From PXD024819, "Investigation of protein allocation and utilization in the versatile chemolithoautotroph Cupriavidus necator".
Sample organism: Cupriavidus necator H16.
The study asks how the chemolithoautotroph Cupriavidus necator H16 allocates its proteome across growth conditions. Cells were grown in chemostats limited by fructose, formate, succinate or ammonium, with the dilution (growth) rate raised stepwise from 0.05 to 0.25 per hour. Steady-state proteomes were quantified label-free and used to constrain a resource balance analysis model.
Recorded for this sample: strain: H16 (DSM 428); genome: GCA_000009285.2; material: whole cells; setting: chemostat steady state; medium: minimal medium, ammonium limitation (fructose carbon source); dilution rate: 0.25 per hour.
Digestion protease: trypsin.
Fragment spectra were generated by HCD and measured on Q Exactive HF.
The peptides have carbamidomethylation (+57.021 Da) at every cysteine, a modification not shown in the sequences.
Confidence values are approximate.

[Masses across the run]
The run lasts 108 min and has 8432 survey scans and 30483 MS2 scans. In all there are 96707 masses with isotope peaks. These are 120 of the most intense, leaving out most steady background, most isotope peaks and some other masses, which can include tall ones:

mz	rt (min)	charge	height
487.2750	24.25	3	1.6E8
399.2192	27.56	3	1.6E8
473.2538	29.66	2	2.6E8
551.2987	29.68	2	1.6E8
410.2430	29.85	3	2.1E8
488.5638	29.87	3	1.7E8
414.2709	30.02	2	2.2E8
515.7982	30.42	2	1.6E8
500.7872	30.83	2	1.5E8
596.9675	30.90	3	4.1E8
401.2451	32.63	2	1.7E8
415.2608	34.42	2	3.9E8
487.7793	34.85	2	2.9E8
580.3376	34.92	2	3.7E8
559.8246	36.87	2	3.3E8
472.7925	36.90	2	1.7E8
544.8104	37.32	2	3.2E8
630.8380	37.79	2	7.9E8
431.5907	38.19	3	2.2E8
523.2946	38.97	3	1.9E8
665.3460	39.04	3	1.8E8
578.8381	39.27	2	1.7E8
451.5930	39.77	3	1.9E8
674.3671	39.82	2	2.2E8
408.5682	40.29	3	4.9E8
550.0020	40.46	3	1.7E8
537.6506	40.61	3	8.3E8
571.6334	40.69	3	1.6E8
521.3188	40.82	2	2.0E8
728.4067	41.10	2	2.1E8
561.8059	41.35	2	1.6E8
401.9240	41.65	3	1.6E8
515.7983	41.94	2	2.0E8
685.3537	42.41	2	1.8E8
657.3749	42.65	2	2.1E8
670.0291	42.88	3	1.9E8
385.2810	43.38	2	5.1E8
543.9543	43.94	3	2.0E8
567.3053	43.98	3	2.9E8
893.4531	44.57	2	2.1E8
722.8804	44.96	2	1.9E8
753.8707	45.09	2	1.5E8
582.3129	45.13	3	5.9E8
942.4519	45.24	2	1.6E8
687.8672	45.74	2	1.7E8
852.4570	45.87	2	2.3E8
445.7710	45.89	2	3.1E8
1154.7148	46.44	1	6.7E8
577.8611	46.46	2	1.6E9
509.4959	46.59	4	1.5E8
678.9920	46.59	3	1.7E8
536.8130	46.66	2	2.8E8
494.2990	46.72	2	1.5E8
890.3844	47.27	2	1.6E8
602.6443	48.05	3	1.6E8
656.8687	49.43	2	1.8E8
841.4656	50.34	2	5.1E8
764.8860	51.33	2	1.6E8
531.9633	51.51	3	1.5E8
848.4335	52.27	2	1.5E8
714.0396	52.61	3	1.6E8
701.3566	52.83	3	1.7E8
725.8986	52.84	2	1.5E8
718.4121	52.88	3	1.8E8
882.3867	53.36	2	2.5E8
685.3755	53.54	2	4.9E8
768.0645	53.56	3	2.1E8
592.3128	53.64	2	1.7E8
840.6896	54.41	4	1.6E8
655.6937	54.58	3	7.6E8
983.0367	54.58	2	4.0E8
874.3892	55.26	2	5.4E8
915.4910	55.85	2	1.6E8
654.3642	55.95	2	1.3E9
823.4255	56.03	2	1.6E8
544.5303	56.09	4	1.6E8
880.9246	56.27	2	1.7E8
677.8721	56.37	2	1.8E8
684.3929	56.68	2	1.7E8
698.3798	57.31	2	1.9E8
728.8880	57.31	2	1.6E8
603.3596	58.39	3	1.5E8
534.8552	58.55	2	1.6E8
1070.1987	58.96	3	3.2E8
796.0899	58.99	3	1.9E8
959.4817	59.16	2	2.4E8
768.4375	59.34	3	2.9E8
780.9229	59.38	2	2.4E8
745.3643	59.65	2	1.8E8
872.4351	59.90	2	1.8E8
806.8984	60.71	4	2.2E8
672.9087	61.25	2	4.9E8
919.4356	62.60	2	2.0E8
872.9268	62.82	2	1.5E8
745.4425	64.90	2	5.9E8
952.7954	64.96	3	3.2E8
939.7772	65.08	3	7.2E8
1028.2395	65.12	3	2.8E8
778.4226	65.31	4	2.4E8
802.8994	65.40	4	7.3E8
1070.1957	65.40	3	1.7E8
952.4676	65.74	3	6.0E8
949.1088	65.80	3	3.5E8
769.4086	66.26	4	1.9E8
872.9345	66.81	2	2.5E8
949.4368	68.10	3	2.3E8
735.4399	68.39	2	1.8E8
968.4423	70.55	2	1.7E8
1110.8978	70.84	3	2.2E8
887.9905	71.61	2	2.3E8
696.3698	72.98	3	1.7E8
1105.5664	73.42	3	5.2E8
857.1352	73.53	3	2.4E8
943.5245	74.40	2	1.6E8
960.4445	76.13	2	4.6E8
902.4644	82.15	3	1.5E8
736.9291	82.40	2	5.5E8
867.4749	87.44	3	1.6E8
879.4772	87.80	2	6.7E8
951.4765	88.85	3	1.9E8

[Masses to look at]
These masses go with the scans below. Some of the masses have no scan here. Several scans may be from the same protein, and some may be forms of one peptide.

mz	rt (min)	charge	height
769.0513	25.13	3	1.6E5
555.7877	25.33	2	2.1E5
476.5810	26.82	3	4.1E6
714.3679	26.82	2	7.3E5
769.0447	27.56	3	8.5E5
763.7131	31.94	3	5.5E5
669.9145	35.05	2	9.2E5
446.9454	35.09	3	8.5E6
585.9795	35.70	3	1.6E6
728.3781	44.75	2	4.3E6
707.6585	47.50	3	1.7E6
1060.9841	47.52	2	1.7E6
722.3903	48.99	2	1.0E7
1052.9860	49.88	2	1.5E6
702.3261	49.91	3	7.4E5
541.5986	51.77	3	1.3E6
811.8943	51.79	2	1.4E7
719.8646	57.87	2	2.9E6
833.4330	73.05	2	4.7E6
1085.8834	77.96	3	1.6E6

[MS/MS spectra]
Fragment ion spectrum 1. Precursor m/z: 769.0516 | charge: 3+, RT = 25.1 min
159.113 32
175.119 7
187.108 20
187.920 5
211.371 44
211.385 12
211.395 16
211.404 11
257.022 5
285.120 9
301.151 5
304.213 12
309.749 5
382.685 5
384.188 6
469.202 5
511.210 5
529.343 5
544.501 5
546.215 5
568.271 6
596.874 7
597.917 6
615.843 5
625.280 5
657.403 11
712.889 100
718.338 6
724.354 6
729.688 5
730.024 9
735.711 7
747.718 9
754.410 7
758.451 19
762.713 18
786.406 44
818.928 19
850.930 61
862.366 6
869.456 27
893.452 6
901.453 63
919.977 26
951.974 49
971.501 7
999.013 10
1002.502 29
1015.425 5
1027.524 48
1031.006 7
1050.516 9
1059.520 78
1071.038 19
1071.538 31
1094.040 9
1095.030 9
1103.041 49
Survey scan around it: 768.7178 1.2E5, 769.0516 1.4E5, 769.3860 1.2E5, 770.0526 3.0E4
Putative peptide: VSGGTTTEM[+15.9949]PGRNNQTGAALGIR as its M+1 isotope
Assignment confidence: 99%
Other contenders: nothing close
Peak labels: [(175.119, "y1"), (529.343, "y5"), (657.403, "y7"), (758.451, "y8"), (712.889, "y14++"), (786.406, "y15++"), (850.930, "y16++"), (901.453, "y17++"), (951.974, "y18++"), (1002.502, "y19++"), (1031.006, "y20++"), (1059.520, "y21++"), (1103.041, "y22++"), (187.108, "b2"), (301.151, "b4"), (754.410, "y15-CH4SO++"), (818.928, "y16-CH4SO++"), (869.456, "y17-CH4SO++"), (919.977, "y18-CH4SO++"), (999.013, "y20-CH4SO++"), (1027.524, "y21-CH4SO++"), (1050.516, "y21-H2O++"), (1071.038, "y22-CH4SO++"), (1094.040, "y22-H2O++"), (384.188, "b5-H2O"), (862.366, "b9-H2O"), (159.113, "a2"), (762.713, "parent-H2O+++"), (1071.538, "y22-CH4SO++ M+1")]

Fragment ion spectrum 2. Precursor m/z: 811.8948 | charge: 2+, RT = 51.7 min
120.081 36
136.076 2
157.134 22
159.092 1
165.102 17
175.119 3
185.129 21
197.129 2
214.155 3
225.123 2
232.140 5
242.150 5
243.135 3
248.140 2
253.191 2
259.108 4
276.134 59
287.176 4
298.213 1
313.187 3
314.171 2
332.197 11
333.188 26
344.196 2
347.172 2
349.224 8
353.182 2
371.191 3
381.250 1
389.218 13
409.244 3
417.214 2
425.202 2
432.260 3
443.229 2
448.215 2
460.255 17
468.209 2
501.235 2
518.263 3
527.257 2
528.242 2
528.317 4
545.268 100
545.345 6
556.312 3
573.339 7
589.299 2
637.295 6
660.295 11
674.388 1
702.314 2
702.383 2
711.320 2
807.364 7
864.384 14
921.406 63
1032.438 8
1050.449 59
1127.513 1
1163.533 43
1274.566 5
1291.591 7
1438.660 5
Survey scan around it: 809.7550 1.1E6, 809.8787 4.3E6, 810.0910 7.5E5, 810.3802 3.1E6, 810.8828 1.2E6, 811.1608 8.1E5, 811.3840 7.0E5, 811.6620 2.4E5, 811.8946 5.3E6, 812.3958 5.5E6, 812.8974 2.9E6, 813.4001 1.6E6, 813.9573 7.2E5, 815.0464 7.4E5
Putative peptide: AIFQLEGGFDPDTGR
Assignment confidence: 99%
Other contenders: nothing close
Peak labels: [(175.119, "y1"), (232.140, "y2"), (333.188, "y3"), (448.215, "y4"), (545.268, "y5"), (660.295, "y6"), (807.364, "y7"), (864.384, "y8"), (921.406, "y9"), (1050.449, "y10"), (1163.533, "y11"), (1291.591, "y12"), (1438.660, "y13"), (185.129, "b2"), (332.197, "b3"), (460.255, "b4"), (573.339, "b5"), (702.383, "b6"), (527.257, "y5-H2O"), (528.242, "y5-NH3"), (1032.438, "y10-H2O"), (1274.566, "y12-NH3"), (637.295, "y12-H2O++"), (711.320, "y13-NH3++"), (443.229, "b4-NH3"), (556.312, "b5-NH3"), (157.134, "a2"), (432.260, "a4"), (545.345, "a5"), (674.388, "a6"), (214.155, "QL-CO internal"), (225.123, "LE-H2O internal"), (242.150, "QL internal"), (243.135, "LE internal"), (248.140, "FQ-CO internal"), (276.134, "FQ internal"), (353.182, "QLE-H2O internal"), (371.191, "QLE internal"), (389.218, "IFQ internal"), (518.263, "FQLE internal"), (120.081, "immonium F")]

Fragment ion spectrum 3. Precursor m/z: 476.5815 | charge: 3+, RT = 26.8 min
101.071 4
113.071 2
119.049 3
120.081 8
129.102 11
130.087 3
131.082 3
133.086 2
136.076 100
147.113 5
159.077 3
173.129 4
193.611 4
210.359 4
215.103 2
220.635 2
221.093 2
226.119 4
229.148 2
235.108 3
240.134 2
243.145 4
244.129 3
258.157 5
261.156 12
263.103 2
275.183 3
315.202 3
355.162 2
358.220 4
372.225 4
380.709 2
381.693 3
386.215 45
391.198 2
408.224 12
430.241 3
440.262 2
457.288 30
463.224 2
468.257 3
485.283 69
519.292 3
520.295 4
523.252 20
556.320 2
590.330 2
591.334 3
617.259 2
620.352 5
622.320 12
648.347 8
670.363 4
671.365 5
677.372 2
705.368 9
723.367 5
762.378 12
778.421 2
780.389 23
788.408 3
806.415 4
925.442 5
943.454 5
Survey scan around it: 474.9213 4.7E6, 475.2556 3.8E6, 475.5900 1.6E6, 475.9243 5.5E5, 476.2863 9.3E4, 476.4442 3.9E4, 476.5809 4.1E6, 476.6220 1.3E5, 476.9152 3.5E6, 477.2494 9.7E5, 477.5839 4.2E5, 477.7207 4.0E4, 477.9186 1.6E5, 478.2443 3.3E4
Putative peptide: RTQVYGTVDFNK
Assignment confidence: 99%
Other contenders: nothing close
Peak labels: [(147.113, "y1"), (261.156, "y2"), (131.082, "y2++"), (408.224, "y3"), (523.252, "y4"), (622.320, "y5"), (723.367, "y6"), (780.389, "y7"), (943.454, "y8"), (258.157, "b2"), (386.215, "b3"), (193.611, "b3++"), (485.283, "b4"), (243.145, "b4++"), (648.347, "b5"), (705.368, "b6"), (806.415, "b7"), (129.102, "y1-H2O"), (130.087, "y1-NH3"), (244.129, "y2-NH3"), (391.198, "y3-NH3"), (762.378, "y7-H2O"), (381.693, "y7-H2O++"), (925.442, "y8-H2O"), (463.224, "y8-H2O++"), (468.257, "b4-NH3"), (788.408, "b7-H2O"), (358.220, "a3"), (457.288, "a4"), (620.352, "a5"), (677.372, "a6"), (778.421, "a7"), (159.077, "GT internal"), (215.103, "VD internal"), (221.093, "YG internal"), (235.108, "DF-CO internal"), (263.103, "DF internal"), (101.071, "immonium Q"), (120.081, "immonium F"), (136.076, "immonium Y")]

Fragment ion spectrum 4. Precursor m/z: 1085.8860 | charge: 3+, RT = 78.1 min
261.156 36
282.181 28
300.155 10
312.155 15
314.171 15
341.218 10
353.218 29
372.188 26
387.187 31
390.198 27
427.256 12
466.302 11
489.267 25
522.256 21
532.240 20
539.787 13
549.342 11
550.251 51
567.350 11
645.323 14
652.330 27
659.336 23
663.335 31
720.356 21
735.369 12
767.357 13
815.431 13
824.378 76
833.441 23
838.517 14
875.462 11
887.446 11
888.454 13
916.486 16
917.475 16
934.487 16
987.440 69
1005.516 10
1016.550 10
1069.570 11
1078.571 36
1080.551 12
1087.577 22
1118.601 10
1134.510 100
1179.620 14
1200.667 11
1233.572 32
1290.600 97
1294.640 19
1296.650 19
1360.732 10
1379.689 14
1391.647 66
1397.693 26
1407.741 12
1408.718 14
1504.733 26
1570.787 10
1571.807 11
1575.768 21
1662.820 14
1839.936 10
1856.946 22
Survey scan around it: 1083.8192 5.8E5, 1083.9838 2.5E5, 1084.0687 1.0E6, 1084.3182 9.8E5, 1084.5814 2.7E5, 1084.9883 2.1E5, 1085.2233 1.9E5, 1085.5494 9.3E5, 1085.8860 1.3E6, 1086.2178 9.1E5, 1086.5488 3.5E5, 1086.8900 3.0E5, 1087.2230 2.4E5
Putative peptide: DTLGYIGLTYQATPALALTGVFYGDYVENK as its M+2 isotope
Assignment confidence: 50%
Other contenders: DTIGYIGLTYQATPALALTGVFYGDYVENK as its M+2 isotope (50%)
Peak labels (best match): [(261.156, "y2"), (390.198, "y3"), (489.267, "y4"), (652.330, "y5"), (767.357, "y6"), (824.378, "y7"), (987.440, "y8"), (1134.510, "y9"), (1233.572, "y10"), (1290.600, "y11"), (1391.647, "y12"), (1504.733, "y13"), (1575.768, "y14"), (1856.946, "y17"), (387.187, "b4"), (550.251, "b5"), (663.335, "b6"), (720.356, "b7"), (833.441, "b8"), (934.487, "b9"), (1296.650, "b12"), (1397.693, "b13"), (372.188, "y3-H2O"), (312.155, "b3-H2O"), (532.240, "b5-H2O"), (645.323, "b6-H2O"), (815.431, "b8-H2O"), (916.486, "b9-H2O"), (1379.689, "b13-H2O"), (522.256, "a5"), (282.181, "PAL internal"), (353.218, "PALA internal"), (466.302, "PALAL internal"), (567.350, "PALALT internal")]

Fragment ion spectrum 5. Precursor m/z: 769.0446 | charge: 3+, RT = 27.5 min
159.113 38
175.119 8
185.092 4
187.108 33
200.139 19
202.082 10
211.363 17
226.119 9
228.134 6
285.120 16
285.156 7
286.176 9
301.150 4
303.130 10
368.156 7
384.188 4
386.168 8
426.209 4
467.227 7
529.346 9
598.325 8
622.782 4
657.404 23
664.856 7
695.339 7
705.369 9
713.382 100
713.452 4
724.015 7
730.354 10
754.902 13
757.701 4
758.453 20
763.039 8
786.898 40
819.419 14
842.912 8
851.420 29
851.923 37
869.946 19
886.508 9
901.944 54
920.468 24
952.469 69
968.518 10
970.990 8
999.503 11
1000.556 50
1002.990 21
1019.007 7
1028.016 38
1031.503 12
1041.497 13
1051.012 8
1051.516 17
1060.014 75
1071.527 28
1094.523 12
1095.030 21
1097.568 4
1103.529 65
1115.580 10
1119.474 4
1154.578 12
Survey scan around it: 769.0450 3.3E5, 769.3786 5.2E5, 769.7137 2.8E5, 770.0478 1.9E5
Putative peptide: VSGGTTTEM[+15.9949]PGRN[+0.9840]NQTGAALGIR
Assignment confidence: 85%
Other contenders: VSGGTTTEM[+15.9949]PGRNN[+0.9840]QTGAALGIR (15%)
Peak labels (best match): [(175.119, "y1"), (529.346, "y5"), (657.404, "y7"), (758.453, "y8"), (886.508, "y9"), (1000.556, "y10"), (1115.580, "y11"), (664.856, "y13++"), (713.382, "y14++"), (786.898, "y15++"), (851.420, "y16++"), (901.944, "y17++"), (952.469, "y18++"), (1002.990, "y19++"), (1031.503, "y20++"), (1060.014, "y21++"), (1103.529, "y22++"), (187.108, "b2"), (301.150, "b4"), (1097.568, "y11-H2O"), (754.902, "y15-CH4SO++"), (819.419, "y16-CH4SO++"), (842.912, "y16-NH3++"), (869.946, "y17-CH4SO++"), (920.468, "y18-CH4SO++"), (970.990, "y19-CH4SO++"), (999.503, "y20-CH4SO++"), (1028.016, "y21-CH4SO++"), (1051.012, "y21-H2O++"), (1071.527, "y22-CH4SO++"), (1094.523, "y22-H2O++"), (226.119, "b3-H2O"), (384.188, "b5-H2O"), (159.113, "a2"), (763.039, "parent-H2O+++"), (202.082, "SGG internal"), (303.130, "SGGT internal"), (426.209, "PGRN[+0.9840] internal"), (851.923, "y16++ M+1"), (1051.516, "y21-H2O++ M+1"), (1095.030, "y22-H2O++ M+1")]

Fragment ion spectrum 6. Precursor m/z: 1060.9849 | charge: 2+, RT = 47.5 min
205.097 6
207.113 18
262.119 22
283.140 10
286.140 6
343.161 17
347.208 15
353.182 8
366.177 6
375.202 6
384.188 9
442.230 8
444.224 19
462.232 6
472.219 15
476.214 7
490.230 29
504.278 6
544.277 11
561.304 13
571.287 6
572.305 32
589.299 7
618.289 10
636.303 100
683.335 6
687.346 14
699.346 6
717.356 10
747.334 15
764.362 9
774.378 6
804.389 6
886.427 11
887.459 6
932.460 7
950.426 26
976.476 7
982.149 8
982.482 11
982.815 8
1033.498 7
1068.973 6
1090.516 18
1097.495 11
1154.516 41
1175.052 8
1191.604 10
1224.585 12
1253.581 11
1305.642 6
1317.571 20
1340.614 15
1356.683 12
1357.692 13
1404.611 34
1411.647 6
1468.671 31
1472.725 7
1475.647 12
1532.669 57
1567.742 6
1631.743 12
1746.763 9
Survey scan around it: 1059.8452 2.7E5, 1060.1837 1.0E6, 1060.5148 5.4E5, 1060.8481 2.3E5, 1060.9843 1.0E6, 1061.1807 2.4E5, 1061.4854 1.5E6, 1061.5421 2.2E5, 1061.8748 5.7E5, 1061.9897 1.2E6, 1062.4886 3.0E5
Putative peptide: FGGLDVGASYGFGEQPGSM[+15.9949]TK
Assignment confidence: 99%
Other contenders: nothing close
Peak labels: [(636.303, "y6"), (764.362, "y7"), (950.426, "y9"), (1097.495, "y10"), (1154.516, "y11"), (1317.571, "y12"), (1404.611, "y13"), (1475.647, "y14"), (1532.669, "y15"), (1631.743, "y16"), (1746.763, "y17"), (205.097, "b2"), (262.119, "b3"), (375.202, "b4"), (490.230, "b5"), (589.299, "b6"), (717.356, "b8"), (804.389, "b9"), (572.305, "y6-CH4SO"), (618.289, "y6-H2O"), (747.334, "y7-NH3"), (886.427, "y9-CH4SO"), (1033.498, "y10-CH4SO"), (1090.516, "y11-CH4SO"), (1253.581, "y12-CH4SO"), (1340.614, "y13-CH4SO"), (1411.647, "y14-CH4SO"), (1468.671, "y15-CH4SO"), (1567.742, "y16-CH4SO"), (472.219, "b5-H2O"), (571.287, "b6-H2O"), (699.346, "b8-H2O"), (347.208, "a4"), (462.232, "a5"), (561.304, "a6"), (283.140, "QPG internal"), (286.140, "GLD internal"), (343.161, "GGLD internal")]
Further peaks fit a co-eluting peptide: SFPANTIVVLHACCHNPTGVDLSPEQWK, charge 3, m/z 1059.85; its peaks: y5 687.346, y6 774.378, y7 887.459, y12 1356.683

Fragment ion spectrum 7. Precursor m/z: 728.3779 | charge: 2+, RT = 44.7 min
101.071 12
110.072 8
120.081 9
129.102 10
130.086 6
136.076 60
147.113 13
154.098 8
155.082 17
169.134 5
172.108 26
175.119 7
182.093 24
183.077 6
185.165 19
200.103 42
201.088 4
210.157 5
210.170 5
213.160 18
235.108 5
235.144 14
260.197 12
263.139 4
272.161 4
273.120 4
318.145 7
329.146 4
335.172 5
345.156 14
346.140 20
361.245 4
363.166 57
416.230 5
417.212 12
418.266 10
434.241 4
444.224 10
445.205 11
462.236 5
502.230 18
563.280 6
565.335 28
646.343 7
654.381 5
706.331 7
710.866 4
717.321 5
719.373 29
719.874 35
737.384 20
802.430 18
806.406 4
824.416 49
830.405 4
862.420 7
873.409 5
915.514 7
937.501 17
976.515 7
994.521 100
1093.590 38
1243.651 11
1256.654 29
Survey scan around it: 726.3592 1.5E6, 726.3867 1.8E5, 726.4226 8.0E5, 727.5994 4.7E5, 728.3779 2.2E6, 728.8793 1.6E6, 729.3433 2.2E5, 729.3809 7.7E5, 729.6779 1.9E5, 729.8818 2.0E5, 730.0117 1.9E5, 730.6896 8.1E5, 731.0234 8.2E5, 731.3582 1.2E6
Putative peptide: QAYVGLSGDFGTIK
Assignment confidence: 99%
Other contenders: nothing close
Peak labels: [(147.113, "y1"), (260.197, "y2"), (361.245, "y3"), (418.266, "y4"), (565.335, "y5"), (737.384, "y7"), (824.416, "y8"), (937.501, "y9"), (994.521, "y10"), (1093.590, "y11"), (1256.654, "y12"), (200.103, "b2"), (363.166, "b3"), (462.236, "b4"), (719.373, "b7"), (129.102, "y1-H2O"), (130.086, "y1-NH3"), (806.406, "y8-H2O"), (976.515, "y10-H2O"), (182.093, "b2-H2O"), (183.077, "b2-NH3"), (345.156, "b3-H2O"), (346.140, "b3-NH3"), (444.224, "b4-H2O"), (445.205, "b4-NH3"), (502.230, "b5-NH3"), (873.409, "b9-H2O"), (101.071, "a1"), (172.108, "a2"), (335.172, "a3"), (434.241, "a4"), (235.108, "AY internal"), (235.144, "YV-CO internal"), (263.139, "YV internal"), (272.161, "GTI internal"), (120.081, "immonium F"), (136.076, "immonium Y")]

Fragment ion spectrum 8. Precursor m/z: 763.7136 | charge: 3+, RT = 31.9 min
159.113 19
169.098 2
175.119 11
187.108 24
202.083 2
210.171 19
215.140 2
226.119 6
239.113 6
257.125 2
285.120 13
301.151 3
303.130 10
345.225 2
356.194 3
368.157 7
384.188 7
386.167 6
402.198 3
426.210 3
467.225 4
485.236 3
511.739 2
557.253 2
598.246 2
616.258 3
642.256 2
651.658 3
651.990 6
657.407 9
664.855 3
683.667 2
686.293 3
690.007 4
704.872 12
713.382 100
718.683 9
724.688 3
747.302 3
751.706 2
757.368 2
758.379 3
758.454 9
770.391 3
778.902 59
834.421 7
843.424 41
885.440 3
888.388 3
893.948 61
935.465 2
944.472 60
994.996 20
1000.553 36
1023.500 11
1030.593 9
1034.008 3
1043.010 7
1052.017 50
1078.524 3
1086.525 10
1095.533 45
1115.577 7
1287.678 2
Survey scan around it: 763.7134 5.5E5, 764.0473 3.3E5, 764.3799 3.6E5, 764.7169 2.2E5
Compared with scan 5, the neutral mass is about 15.99 Da lighter. The peaks in common include that scan's b4, y1, y7, y8, y10, y11, y13++ and y14++. Moved by the same mass, divided by the ion's charge: that scan's y15++ to 778.902, y16++ to 843.424, y17++ to 893.948, y18++ to 944.472, y19++ to 994.996.
Putative peptide: VSGGTTTEMPGRN[+0.9840]NQTGAALGIR
Assignment confidence: 70%
Other contenders: VSGGTTTEMPGRNN[+0.9840]QTGAALGIR (25%)
Peak labels (best match): [(175.119, "y1"), (345.225, "y3"), (657.407, "y7"), (758.454, "y8"), (1000.553, "y10"), (1115.577, "y11"), (664.855, "y13++"), (713.382, "y14++"), (778.902, "y15++"), (843.424, "y16++"), (893.948, "y17++"), (944.472, "y18++"), (994.996, "y19++"), (1023.500, "y20++"), (1052.017, "y21++"), (1095.533, "y22++"), (187.108, "b2"), (301.151, "b4"), (402.198, "b5"), (704.872, "y14-NH3++"), (770.391, "y15-NH3++"), (834.421, "y16-H2O++"), (885.440, "y17-NH3++"), (935.465, "y18-H2O++"), (1043.010, "y21-H2O++"), (1086.525, "y22-H2O++"), (169.098, "b2-H2O"), (226.119, "b3-H2O"), (384.188, "b5-H2O"), (485.236, "b6-H2O"), (159.113, "a2"), (202.083, "SGG internal"), (303.130, "SGGT internal"), (426.210, "PGRN[+0.9840] internal")]

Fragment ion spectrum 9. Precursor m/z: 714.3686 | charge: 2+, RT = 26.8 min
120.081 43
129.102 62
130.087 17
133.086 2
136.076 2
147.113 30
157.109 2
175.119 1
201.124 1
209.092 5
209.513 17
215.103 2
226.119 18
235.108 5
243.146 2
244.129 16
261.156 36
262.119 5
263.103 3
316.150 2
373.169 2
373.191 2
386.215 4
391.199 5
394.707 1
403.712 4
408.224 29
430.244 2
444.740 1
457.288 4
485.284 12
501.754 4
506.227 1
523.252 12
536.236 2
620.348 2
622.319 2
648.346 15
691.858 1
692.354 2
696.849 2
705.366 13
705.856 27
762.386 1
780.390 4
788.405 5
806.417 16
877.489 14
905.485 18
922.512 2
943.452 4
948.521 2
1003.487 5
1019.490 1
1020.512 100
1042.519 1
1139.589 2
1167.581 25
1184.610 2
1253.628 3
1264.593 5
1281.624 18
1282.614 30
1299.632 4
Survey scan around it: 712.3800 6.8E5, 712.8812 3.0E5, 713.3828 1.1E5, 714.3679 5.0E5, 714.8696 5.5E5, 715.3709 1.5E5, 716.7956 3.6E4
The same neutral mass as scan 3, at another charge and at about the same time. Shared peaks include that scan's b7, y1, y2, y3, y4, y5, y7 and y8.
Putative peptide: RTQVYGTVDFNK
Assignment confidence: 99%
Other contenders: nothing close
Peak labels: [(147.113, "y1"), (261.156, "y2"), (408.224, "y3"), (523.252, "y4"), (622.319, "y5"), (780.390, "y7"), (943.452, "y8"), (1042.519, "y9"), (386.215, "b3"), (485.284, "b4"), (648.346, "b5"), (705.366, "b6"), (806.417, "b7"), (403.712, "b7++"), (905.485, "b8"), (1020.512, "b9"), (1167.581, "b10"), (1281.624, "b11"), (129.102, "y1-H2O"), (130.087, "y1-NH3"), (243.146, "y2-H2O"), (244.129, "y2-NH3"), (391.199, "y3-NH3"), (506.227, "y4-NH3"), (762.386, "y7-H2O"), (1253.628, "y11-H2O"), (788.405, "b7-H2O"), (394.707, "b7-H2O++"), (1003.487, "b9-NH3"), (501.754, "b9-H2O++"), (1264.593, "b11-NH3"), (457.288, "a4"), (620.348, "a5"), (877.489, "a8"), (1139.589, "a10"), (705.856, "parent-NH3++"), (201.124, "TV internal"), (215.103, "VD internal"), (235.108, "DF-CO internal"), (262.119, "FN internal"), (263.103, "DF internal"), (316.150, "TVD internal"), (373.169, "GTVD internal"), (120.081, "immonium F"), (136.076, "immonium Y")]

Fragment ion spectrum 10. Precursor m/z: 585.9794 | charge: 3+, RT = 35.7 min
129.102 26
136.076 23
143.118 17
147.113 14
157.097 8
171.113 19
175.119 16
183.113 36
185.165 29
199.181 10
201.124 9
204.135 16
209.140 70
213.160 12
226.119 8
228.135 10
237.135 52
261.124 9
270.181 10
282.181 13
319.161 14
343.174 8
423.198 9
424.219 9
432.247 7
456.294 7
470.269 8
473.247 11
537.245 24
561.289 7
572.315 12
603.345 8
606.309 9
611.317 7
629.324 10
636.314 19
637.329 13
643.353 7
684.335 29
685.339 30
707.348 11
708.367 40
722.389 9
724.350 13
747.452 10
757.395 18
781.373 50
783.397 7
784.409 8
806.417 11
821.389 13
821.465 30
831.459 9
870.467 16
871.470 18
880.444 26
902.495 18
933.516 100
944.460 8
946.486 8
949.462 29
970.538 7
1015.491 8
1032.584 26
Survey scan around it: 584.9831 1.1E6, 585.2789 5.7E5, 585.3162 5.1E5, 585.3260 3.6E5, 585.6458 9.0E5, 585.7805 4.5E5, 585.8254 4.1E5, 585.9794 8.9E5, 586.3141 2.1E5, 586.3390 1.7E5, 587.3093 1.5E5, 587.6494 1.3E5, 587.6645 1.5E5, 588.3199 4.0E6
Putative peptide: VVHTEAALINAVNM[+15.9949]TR as its M+1 isotope
Assignment confidence: 99%
Other contenders: nothing close
Peak labels: [(175.119, "y1"), (423.198, "y3"), (537.245, "y4"), (636.314, "y5"), (707.348, "y6"), (821.389, "y7"), (637.329, "b6"), (708.367, "b7"), (473.247, "y4-CH4SO"), (572.315, "y5-CH4SO"), (643.353, "y6-CH4SO"), (757.395, "y7-CH4SO")]

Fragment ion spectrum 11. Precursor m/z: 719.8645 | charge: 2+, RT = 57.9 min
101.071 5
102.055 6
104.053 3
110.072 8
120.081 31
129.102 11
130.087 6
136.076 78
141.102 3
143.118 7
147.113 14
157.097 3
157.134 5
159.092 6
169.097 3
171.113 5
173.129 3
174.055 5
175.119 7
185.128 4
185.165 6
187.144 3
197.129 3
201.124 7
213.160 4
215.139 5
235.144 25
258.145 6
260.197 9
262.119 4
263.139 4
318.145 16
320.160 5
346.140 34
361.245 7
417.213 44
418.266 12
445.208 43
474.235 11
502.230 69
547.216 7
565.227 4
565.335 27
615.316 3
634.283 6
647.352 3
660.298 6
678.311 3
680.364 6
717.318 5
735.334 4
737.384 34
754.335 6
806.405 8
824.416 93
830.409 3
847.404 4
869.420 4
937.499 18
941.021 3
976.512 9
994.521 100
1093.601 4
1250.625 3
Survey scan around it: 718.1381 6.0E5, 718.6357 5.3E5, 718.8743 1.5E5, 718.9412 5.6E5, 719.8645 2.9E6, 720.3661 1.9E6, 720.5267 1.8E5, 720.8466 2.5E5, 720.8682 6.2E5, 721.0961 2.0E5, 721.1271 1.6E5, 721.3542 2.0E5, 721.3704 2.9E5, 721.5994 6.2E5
Compared with scan 7, the neutral mass is about 17.03 Da lighter. Shared peaks include scan 7's y2, y3, y4, y5, y7, y8, y9 and y10. Shifted by that mass: that scan's b3 to 346.140, b4 to 445.208.
Putative peptide: [-17.0265]-QAYVGLSGDFGTIK
Assignment confidence: 99%
Other contenders: nothing close
Peak labels: [(147.113, "y1"), (260.197, "y2"), (361.245, "y3"), (418.266, "y4"), (565.335, "y5"), (680.364, "y6"), (737.384, "y7"), (824.416, "y8"), (937.499, "y9"), (994.521, "y10"), (346.140, "b3"), (445.208, "b4"), (502.230, "b5"), (615.316, "b6"), (129.102, "y1-H2O"), (130.087, "y1-NH3"), (806.405, "y8-H2O"), (976.512, "y10-H2O"), (318.145, "a3"), (417.213, "a4"), (474.235, "a5"), (143.118, "GL-CO internal"), (157.097, "VG internal"), (171.113, "GL internal"), (173.129, "LS-CO internal"), (187.144, "TI-CO internal"), (197.129, "TI-H2O internal"), (201.124, "LS internal"), (215.139, "TI internal"), (235.144, "YV-CO internal"), (258.145, "GLS internal"), (263.139, "YV internal"), (320.160, "YVG internal"), (101.071, "immonium Q"), (120.081, "immonium F"), (136.076, "immonium Y")]

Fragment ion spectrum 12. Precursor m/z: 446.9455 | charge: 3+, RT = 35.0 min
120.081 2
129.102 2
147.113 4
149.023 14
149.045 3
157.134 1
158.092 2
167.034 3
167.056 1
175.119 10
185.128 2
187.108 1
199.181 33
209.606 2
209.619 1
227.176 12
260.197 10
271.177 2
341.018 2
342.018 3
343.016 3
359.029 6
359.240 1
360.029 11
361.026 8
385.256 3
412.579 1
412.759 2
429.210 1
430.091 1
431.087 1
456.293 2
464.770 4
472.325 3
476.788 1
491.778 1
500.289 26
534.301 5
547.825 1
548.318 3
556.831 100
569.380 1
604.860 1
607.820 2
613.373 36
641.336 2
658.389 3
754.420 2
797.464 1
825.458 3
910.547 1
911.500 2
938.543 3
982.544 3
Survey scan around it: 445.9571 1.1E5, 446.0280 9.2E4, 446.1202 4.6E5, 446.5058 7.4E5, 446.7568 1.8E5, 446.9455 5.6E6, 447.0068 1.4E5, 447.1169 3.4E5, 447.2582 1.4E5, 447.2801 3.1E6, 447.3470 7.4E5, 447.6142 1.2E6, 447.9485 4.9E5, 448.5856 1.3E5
Putative peptide: ILIANRGEIALR
Assignment confidence: 95%
Other contenders: nothing close
Peak labels: [(175.119, "y1"), (359.240, "y3"), (472.325, "y4"), (658.389, "y6"), (464.770, "y8++"), (500.289, "y9++"), (556.831, "y10++"), (613.373, "y11++"), (227.176, "b2"), (158.092, "y1-NH3"), (271.177, "y2-NH3"), (797.464, "y7-NH3"), (911.500, "y8-NH3"), (982.544, "y9-NH3"), (491.778, "y9-NH3++"), (547.825, "y10-H2O++"), (548.318, "y10-NH3++"), (604.860, "y11-NH3++"), (199.181, "a2"), (157.134, "IA-CO internal"), (185.128, "IA internal")]

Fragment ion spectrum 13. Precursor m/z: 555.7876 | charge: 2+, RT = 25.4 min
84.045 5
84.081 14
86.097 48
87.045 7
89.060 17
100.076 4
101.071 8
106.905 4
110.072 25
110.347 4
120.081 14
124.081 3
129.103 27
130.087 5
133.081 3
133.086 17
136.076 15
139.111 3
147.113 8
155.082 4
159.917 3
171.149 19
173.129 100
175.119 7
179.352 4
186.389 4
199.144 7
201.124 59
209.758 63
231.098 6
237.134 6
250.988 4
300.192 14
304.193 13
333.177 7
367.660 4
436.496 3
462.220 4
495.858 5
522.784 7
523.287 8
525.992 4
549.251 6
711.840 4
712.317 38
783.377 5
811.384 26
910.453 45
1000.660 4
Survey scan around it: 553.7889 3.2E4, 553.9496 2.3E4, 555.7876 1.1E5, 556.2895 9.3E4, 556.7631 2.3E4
Putative peptide: TVVVYSEADK
Assignment confidence: 99%
Other contenders: nothing close
Peak labels: [(147.113, "y1"), (333.177, "y3"), (462.220, "y4"), (549.251, "y5"), (712.317, "y6"), (811.384, "y7"), (910.453, "y8"), (201.124, "b2"), (300.192, "b3"), (129.103, "y1-H2O"), (130.087, "y1-NH3"), (173.129, "a2"), (171.149, "VV-CO internal"), (199.144, "VV internal"), (84.045, "immonium E-H2O"), (84.081, "immonium K-NH3"), (136.076, "immonium Y")]

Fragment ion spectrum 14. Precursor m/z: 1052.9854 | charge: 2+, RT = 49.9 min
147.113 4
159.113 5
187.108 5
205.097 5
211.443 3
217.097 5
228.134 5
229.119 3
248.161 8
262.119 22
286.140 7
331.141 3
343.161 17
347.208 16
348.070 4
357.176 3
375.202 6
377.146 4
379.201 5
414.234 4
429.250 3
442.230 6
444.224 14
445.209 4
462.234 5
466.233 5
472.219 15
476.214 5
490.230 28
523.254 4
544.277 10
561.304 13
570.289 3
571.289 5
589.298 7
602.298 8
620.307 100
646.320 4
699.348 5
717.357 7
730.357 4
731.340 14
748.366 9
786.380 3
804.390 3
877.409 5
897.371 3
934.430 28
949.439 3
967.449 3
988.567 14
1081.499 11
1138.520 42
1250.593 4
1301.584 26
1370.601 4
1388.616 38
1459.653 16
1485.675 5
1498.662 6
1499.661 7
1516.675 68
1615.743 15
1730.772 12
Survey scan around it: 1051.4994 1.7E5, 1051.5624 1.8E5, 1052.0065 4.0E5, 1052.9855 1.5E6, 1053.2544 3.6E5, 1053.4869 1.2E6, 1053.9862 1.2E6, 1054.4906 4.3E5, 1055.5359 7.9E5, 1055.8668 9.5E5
Compared with scan 6, the neutral mass is about 16.00 Da lighter. Recurring here: scan 6's b2, b3, b4, b5, b6, b8 and b9. Moved by the same mass: scan 6's y6 to 620.307, y7 to 748.366, y9 to 934.430, y10 to 1081.499, y11 to 1138.520.
Putative peptide: FGGLDVGASYGFGEQPGSMTK
Assignment confidence: 99%
Other contenders: nothing close
Peak labels: [(147.113, "y1"), (248.161, "y2"), (379.201, "y3"), (466.233, "y4"), (523.254, "y5"), (620.307, "y6"), (748.366, "y7"), (877.409, "y8"), (934.430, "y9"), (1081.499, "y10"), (1138.520, "y11"), (1301.584, "y12"), (1388.616, "y13"), (1459.653, "y14"), (1516.675, "y15"), (1615.743, "y16"), (1730.772, "y17"), (205.097, "b2"), (262.119, "b3"), (375.202, "b4"), (490.230, "b5"), (589.298, "b6"), (646.320, "b7"), (717.357, "b8"), (804.390, "b9"), (967.449, "b10"), (1485.675, "b15"), (602.298, "y6-H2O"), (730.357, "y7-H2O"), (731.340, "y7-NH3"), (1370.601, "y13-H2O"), (1498.662, "y15-H2O"), (1499.661, "y15-NH3"), (472.219, "b5-H2O"), (571.289, "b6-H2O"), (699.348, "b8-H2O"), (786.380, "b9-H2O"), (949.439, "b10-H2O"), (347.208, "a4"), (462.234, "a5"), (561.304, "a6"), (228.134, "GGL internal"), (229.119, "LD internal"), (286.140, "GLD internal"), (343.161, "GGLD internal")]

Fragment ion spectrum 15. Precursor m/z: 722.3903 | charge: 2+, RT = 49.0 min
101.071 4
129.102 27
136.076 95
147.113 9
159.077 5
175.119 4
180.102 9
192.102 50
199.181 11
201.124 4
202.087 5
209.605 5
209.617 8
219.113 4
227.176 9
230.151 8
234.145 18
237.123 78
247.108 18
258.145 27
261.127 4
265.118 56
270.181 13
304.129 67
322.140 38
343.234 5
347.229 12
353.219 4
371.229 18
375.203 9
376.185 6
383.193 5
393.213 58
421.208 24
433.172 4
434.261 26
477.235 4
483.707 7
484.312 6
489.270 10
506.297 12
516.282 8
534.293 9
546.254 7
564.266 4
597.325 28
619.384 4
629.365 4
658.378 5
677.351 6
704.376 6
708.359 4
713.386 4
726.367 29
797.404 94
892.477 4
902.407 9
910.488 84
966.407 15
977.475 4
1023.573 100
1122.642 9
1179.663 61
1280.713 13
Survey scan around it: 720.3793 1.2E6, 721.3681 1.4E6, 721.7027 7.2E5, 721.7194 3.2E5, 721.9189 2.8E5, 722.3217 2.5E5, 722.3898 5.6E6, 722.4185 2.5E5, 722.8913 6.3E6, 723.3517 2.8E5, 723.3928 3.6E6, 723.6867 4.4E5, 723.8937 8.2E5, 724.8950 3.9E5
Putative peptide: YTGVLLAEYSLSK
Assignment confidence: 99%
Other contenders: nothing close
Peak labels: [(147.113, "y1"), (234.145, "y2"), (347.229, "y3"), (434.261, "y4"), (597.325, "y5"), (726.367, "y6"), (797.404, "y7"), (910.488, "y8"), (1023.573, "y9"), (1122.642, "y10"), (1179.663, "y11"), (1280.713, "y12"), (265.118, "b2"), (322.140, "b3"), (421.208, "b4"), (534.293, "b5"), (129.102, "y1-H2O"), (708.359, "y6-H2O"), (892.477, "y8-H2O"), (247.108, "b2-H2O"), (304.129, "b3-H2O"), (516.282, "b5-H2O"), (629.365, "b6-H2O"), (237.123, "a2"), (393.213, "a4"), (506.297, "a5"), (713.386, "parent-H2O++"), (159.077, "TG internal"), (199.181, "LL-CO internal"), (201.124, "SL internal"), (227.176, "LL internal"), (258.145, "TGV internal"), (270.181, "GVL internal"), (371.229, "TGVL internal"), (477.235, "LAEY internal"), (136.076, "immonium Y")]

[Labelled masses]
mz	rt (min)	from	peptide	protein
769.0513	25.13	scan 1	VSGGTTTEM[+15.9949]PGRNNQTGAALGIR as its M+1 isotope	Porin (Q0KFI6)
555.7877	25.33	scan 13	TVVVYSEADK	accC2
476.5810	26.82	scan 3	RTQVYGTVDFNK	Porin (Q0KFI6)
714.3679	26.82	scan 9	RTQVYGTVDFNK	Porin (Q0KFI6)
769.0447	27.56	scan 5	VSGGTTTEM[+15.9949]PGRN[+0.9840]NQTGAALGIR (site uncertain)	Porin (Q0KFI6)
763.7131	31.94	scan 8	VSGGTTTEMPGRN[+0.9840]NQTGAALGIR (site uncertain)	Porin (Q0KFI6)
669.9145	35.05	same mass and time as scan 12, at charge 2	ILIANRGEIALR	accC2
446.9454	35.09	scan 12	ILIANRGEIALR	accC2
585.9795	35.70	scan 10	VVHTEAALINAVNM[+15.9949]TR as its M+1 isotope	accC2
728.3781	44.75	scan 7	QAYVGLSGDFGTIK	Porin (Q0KFI6)
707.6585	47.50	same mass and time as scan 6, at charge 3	FGGLDVGASYGFGEQPGSM[+15.9949]TK	Porin (Q0KFI6)
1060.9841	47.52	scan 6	FGGLDVGASYGFGEQPGSM[+15.9949]TK	Porin (Q0KFI6)
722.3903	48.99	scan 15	YTGVLLAEYSLSK	Porin (Q0KFI6)
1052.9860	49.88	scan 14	FGGLDVGASYGFGEQPGSMTK	Porin (Q0KFI6)
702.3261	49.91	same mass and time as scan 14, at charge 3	FGGLDVGASYGFGEQPGSMTK	Porin (Q0KFI6)
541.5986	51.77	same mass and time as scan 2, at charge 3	AIFQLEGGFDPDTGR	Porin (Q0KFI6)
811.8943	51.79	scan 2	AIFQLEGGFDPDTGR	Porin (Q0KFI6)
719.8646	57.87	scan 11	[-17.0265]-QAYVGLSGDFGTIK	Porin (Q0KFI6)
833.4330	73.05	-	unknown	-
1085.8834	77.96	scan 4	DTLGYIGLTYQATPALALTGVFYGDYVENK as its M+2 isotope (I or L uncertain)	Porin (Q0KFI6)

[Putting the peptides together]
- Scans 1, 2, 3, 4, 5, 6, 7, 8, 9, 11, 14 and 15: 7 peptides of Porin (H16_A0083, Q0KFI6). These scans cover residues 74-88, 105-118, 165-185, 275-304 and 315-362 of its 365 residues.
- Scans 10, 12 and 13: 3 peptides of Biotin carboxylase (accC2, Q0K6X4). These scans cover residues 5-16, 28-37 and 171-186 of its 450 residues.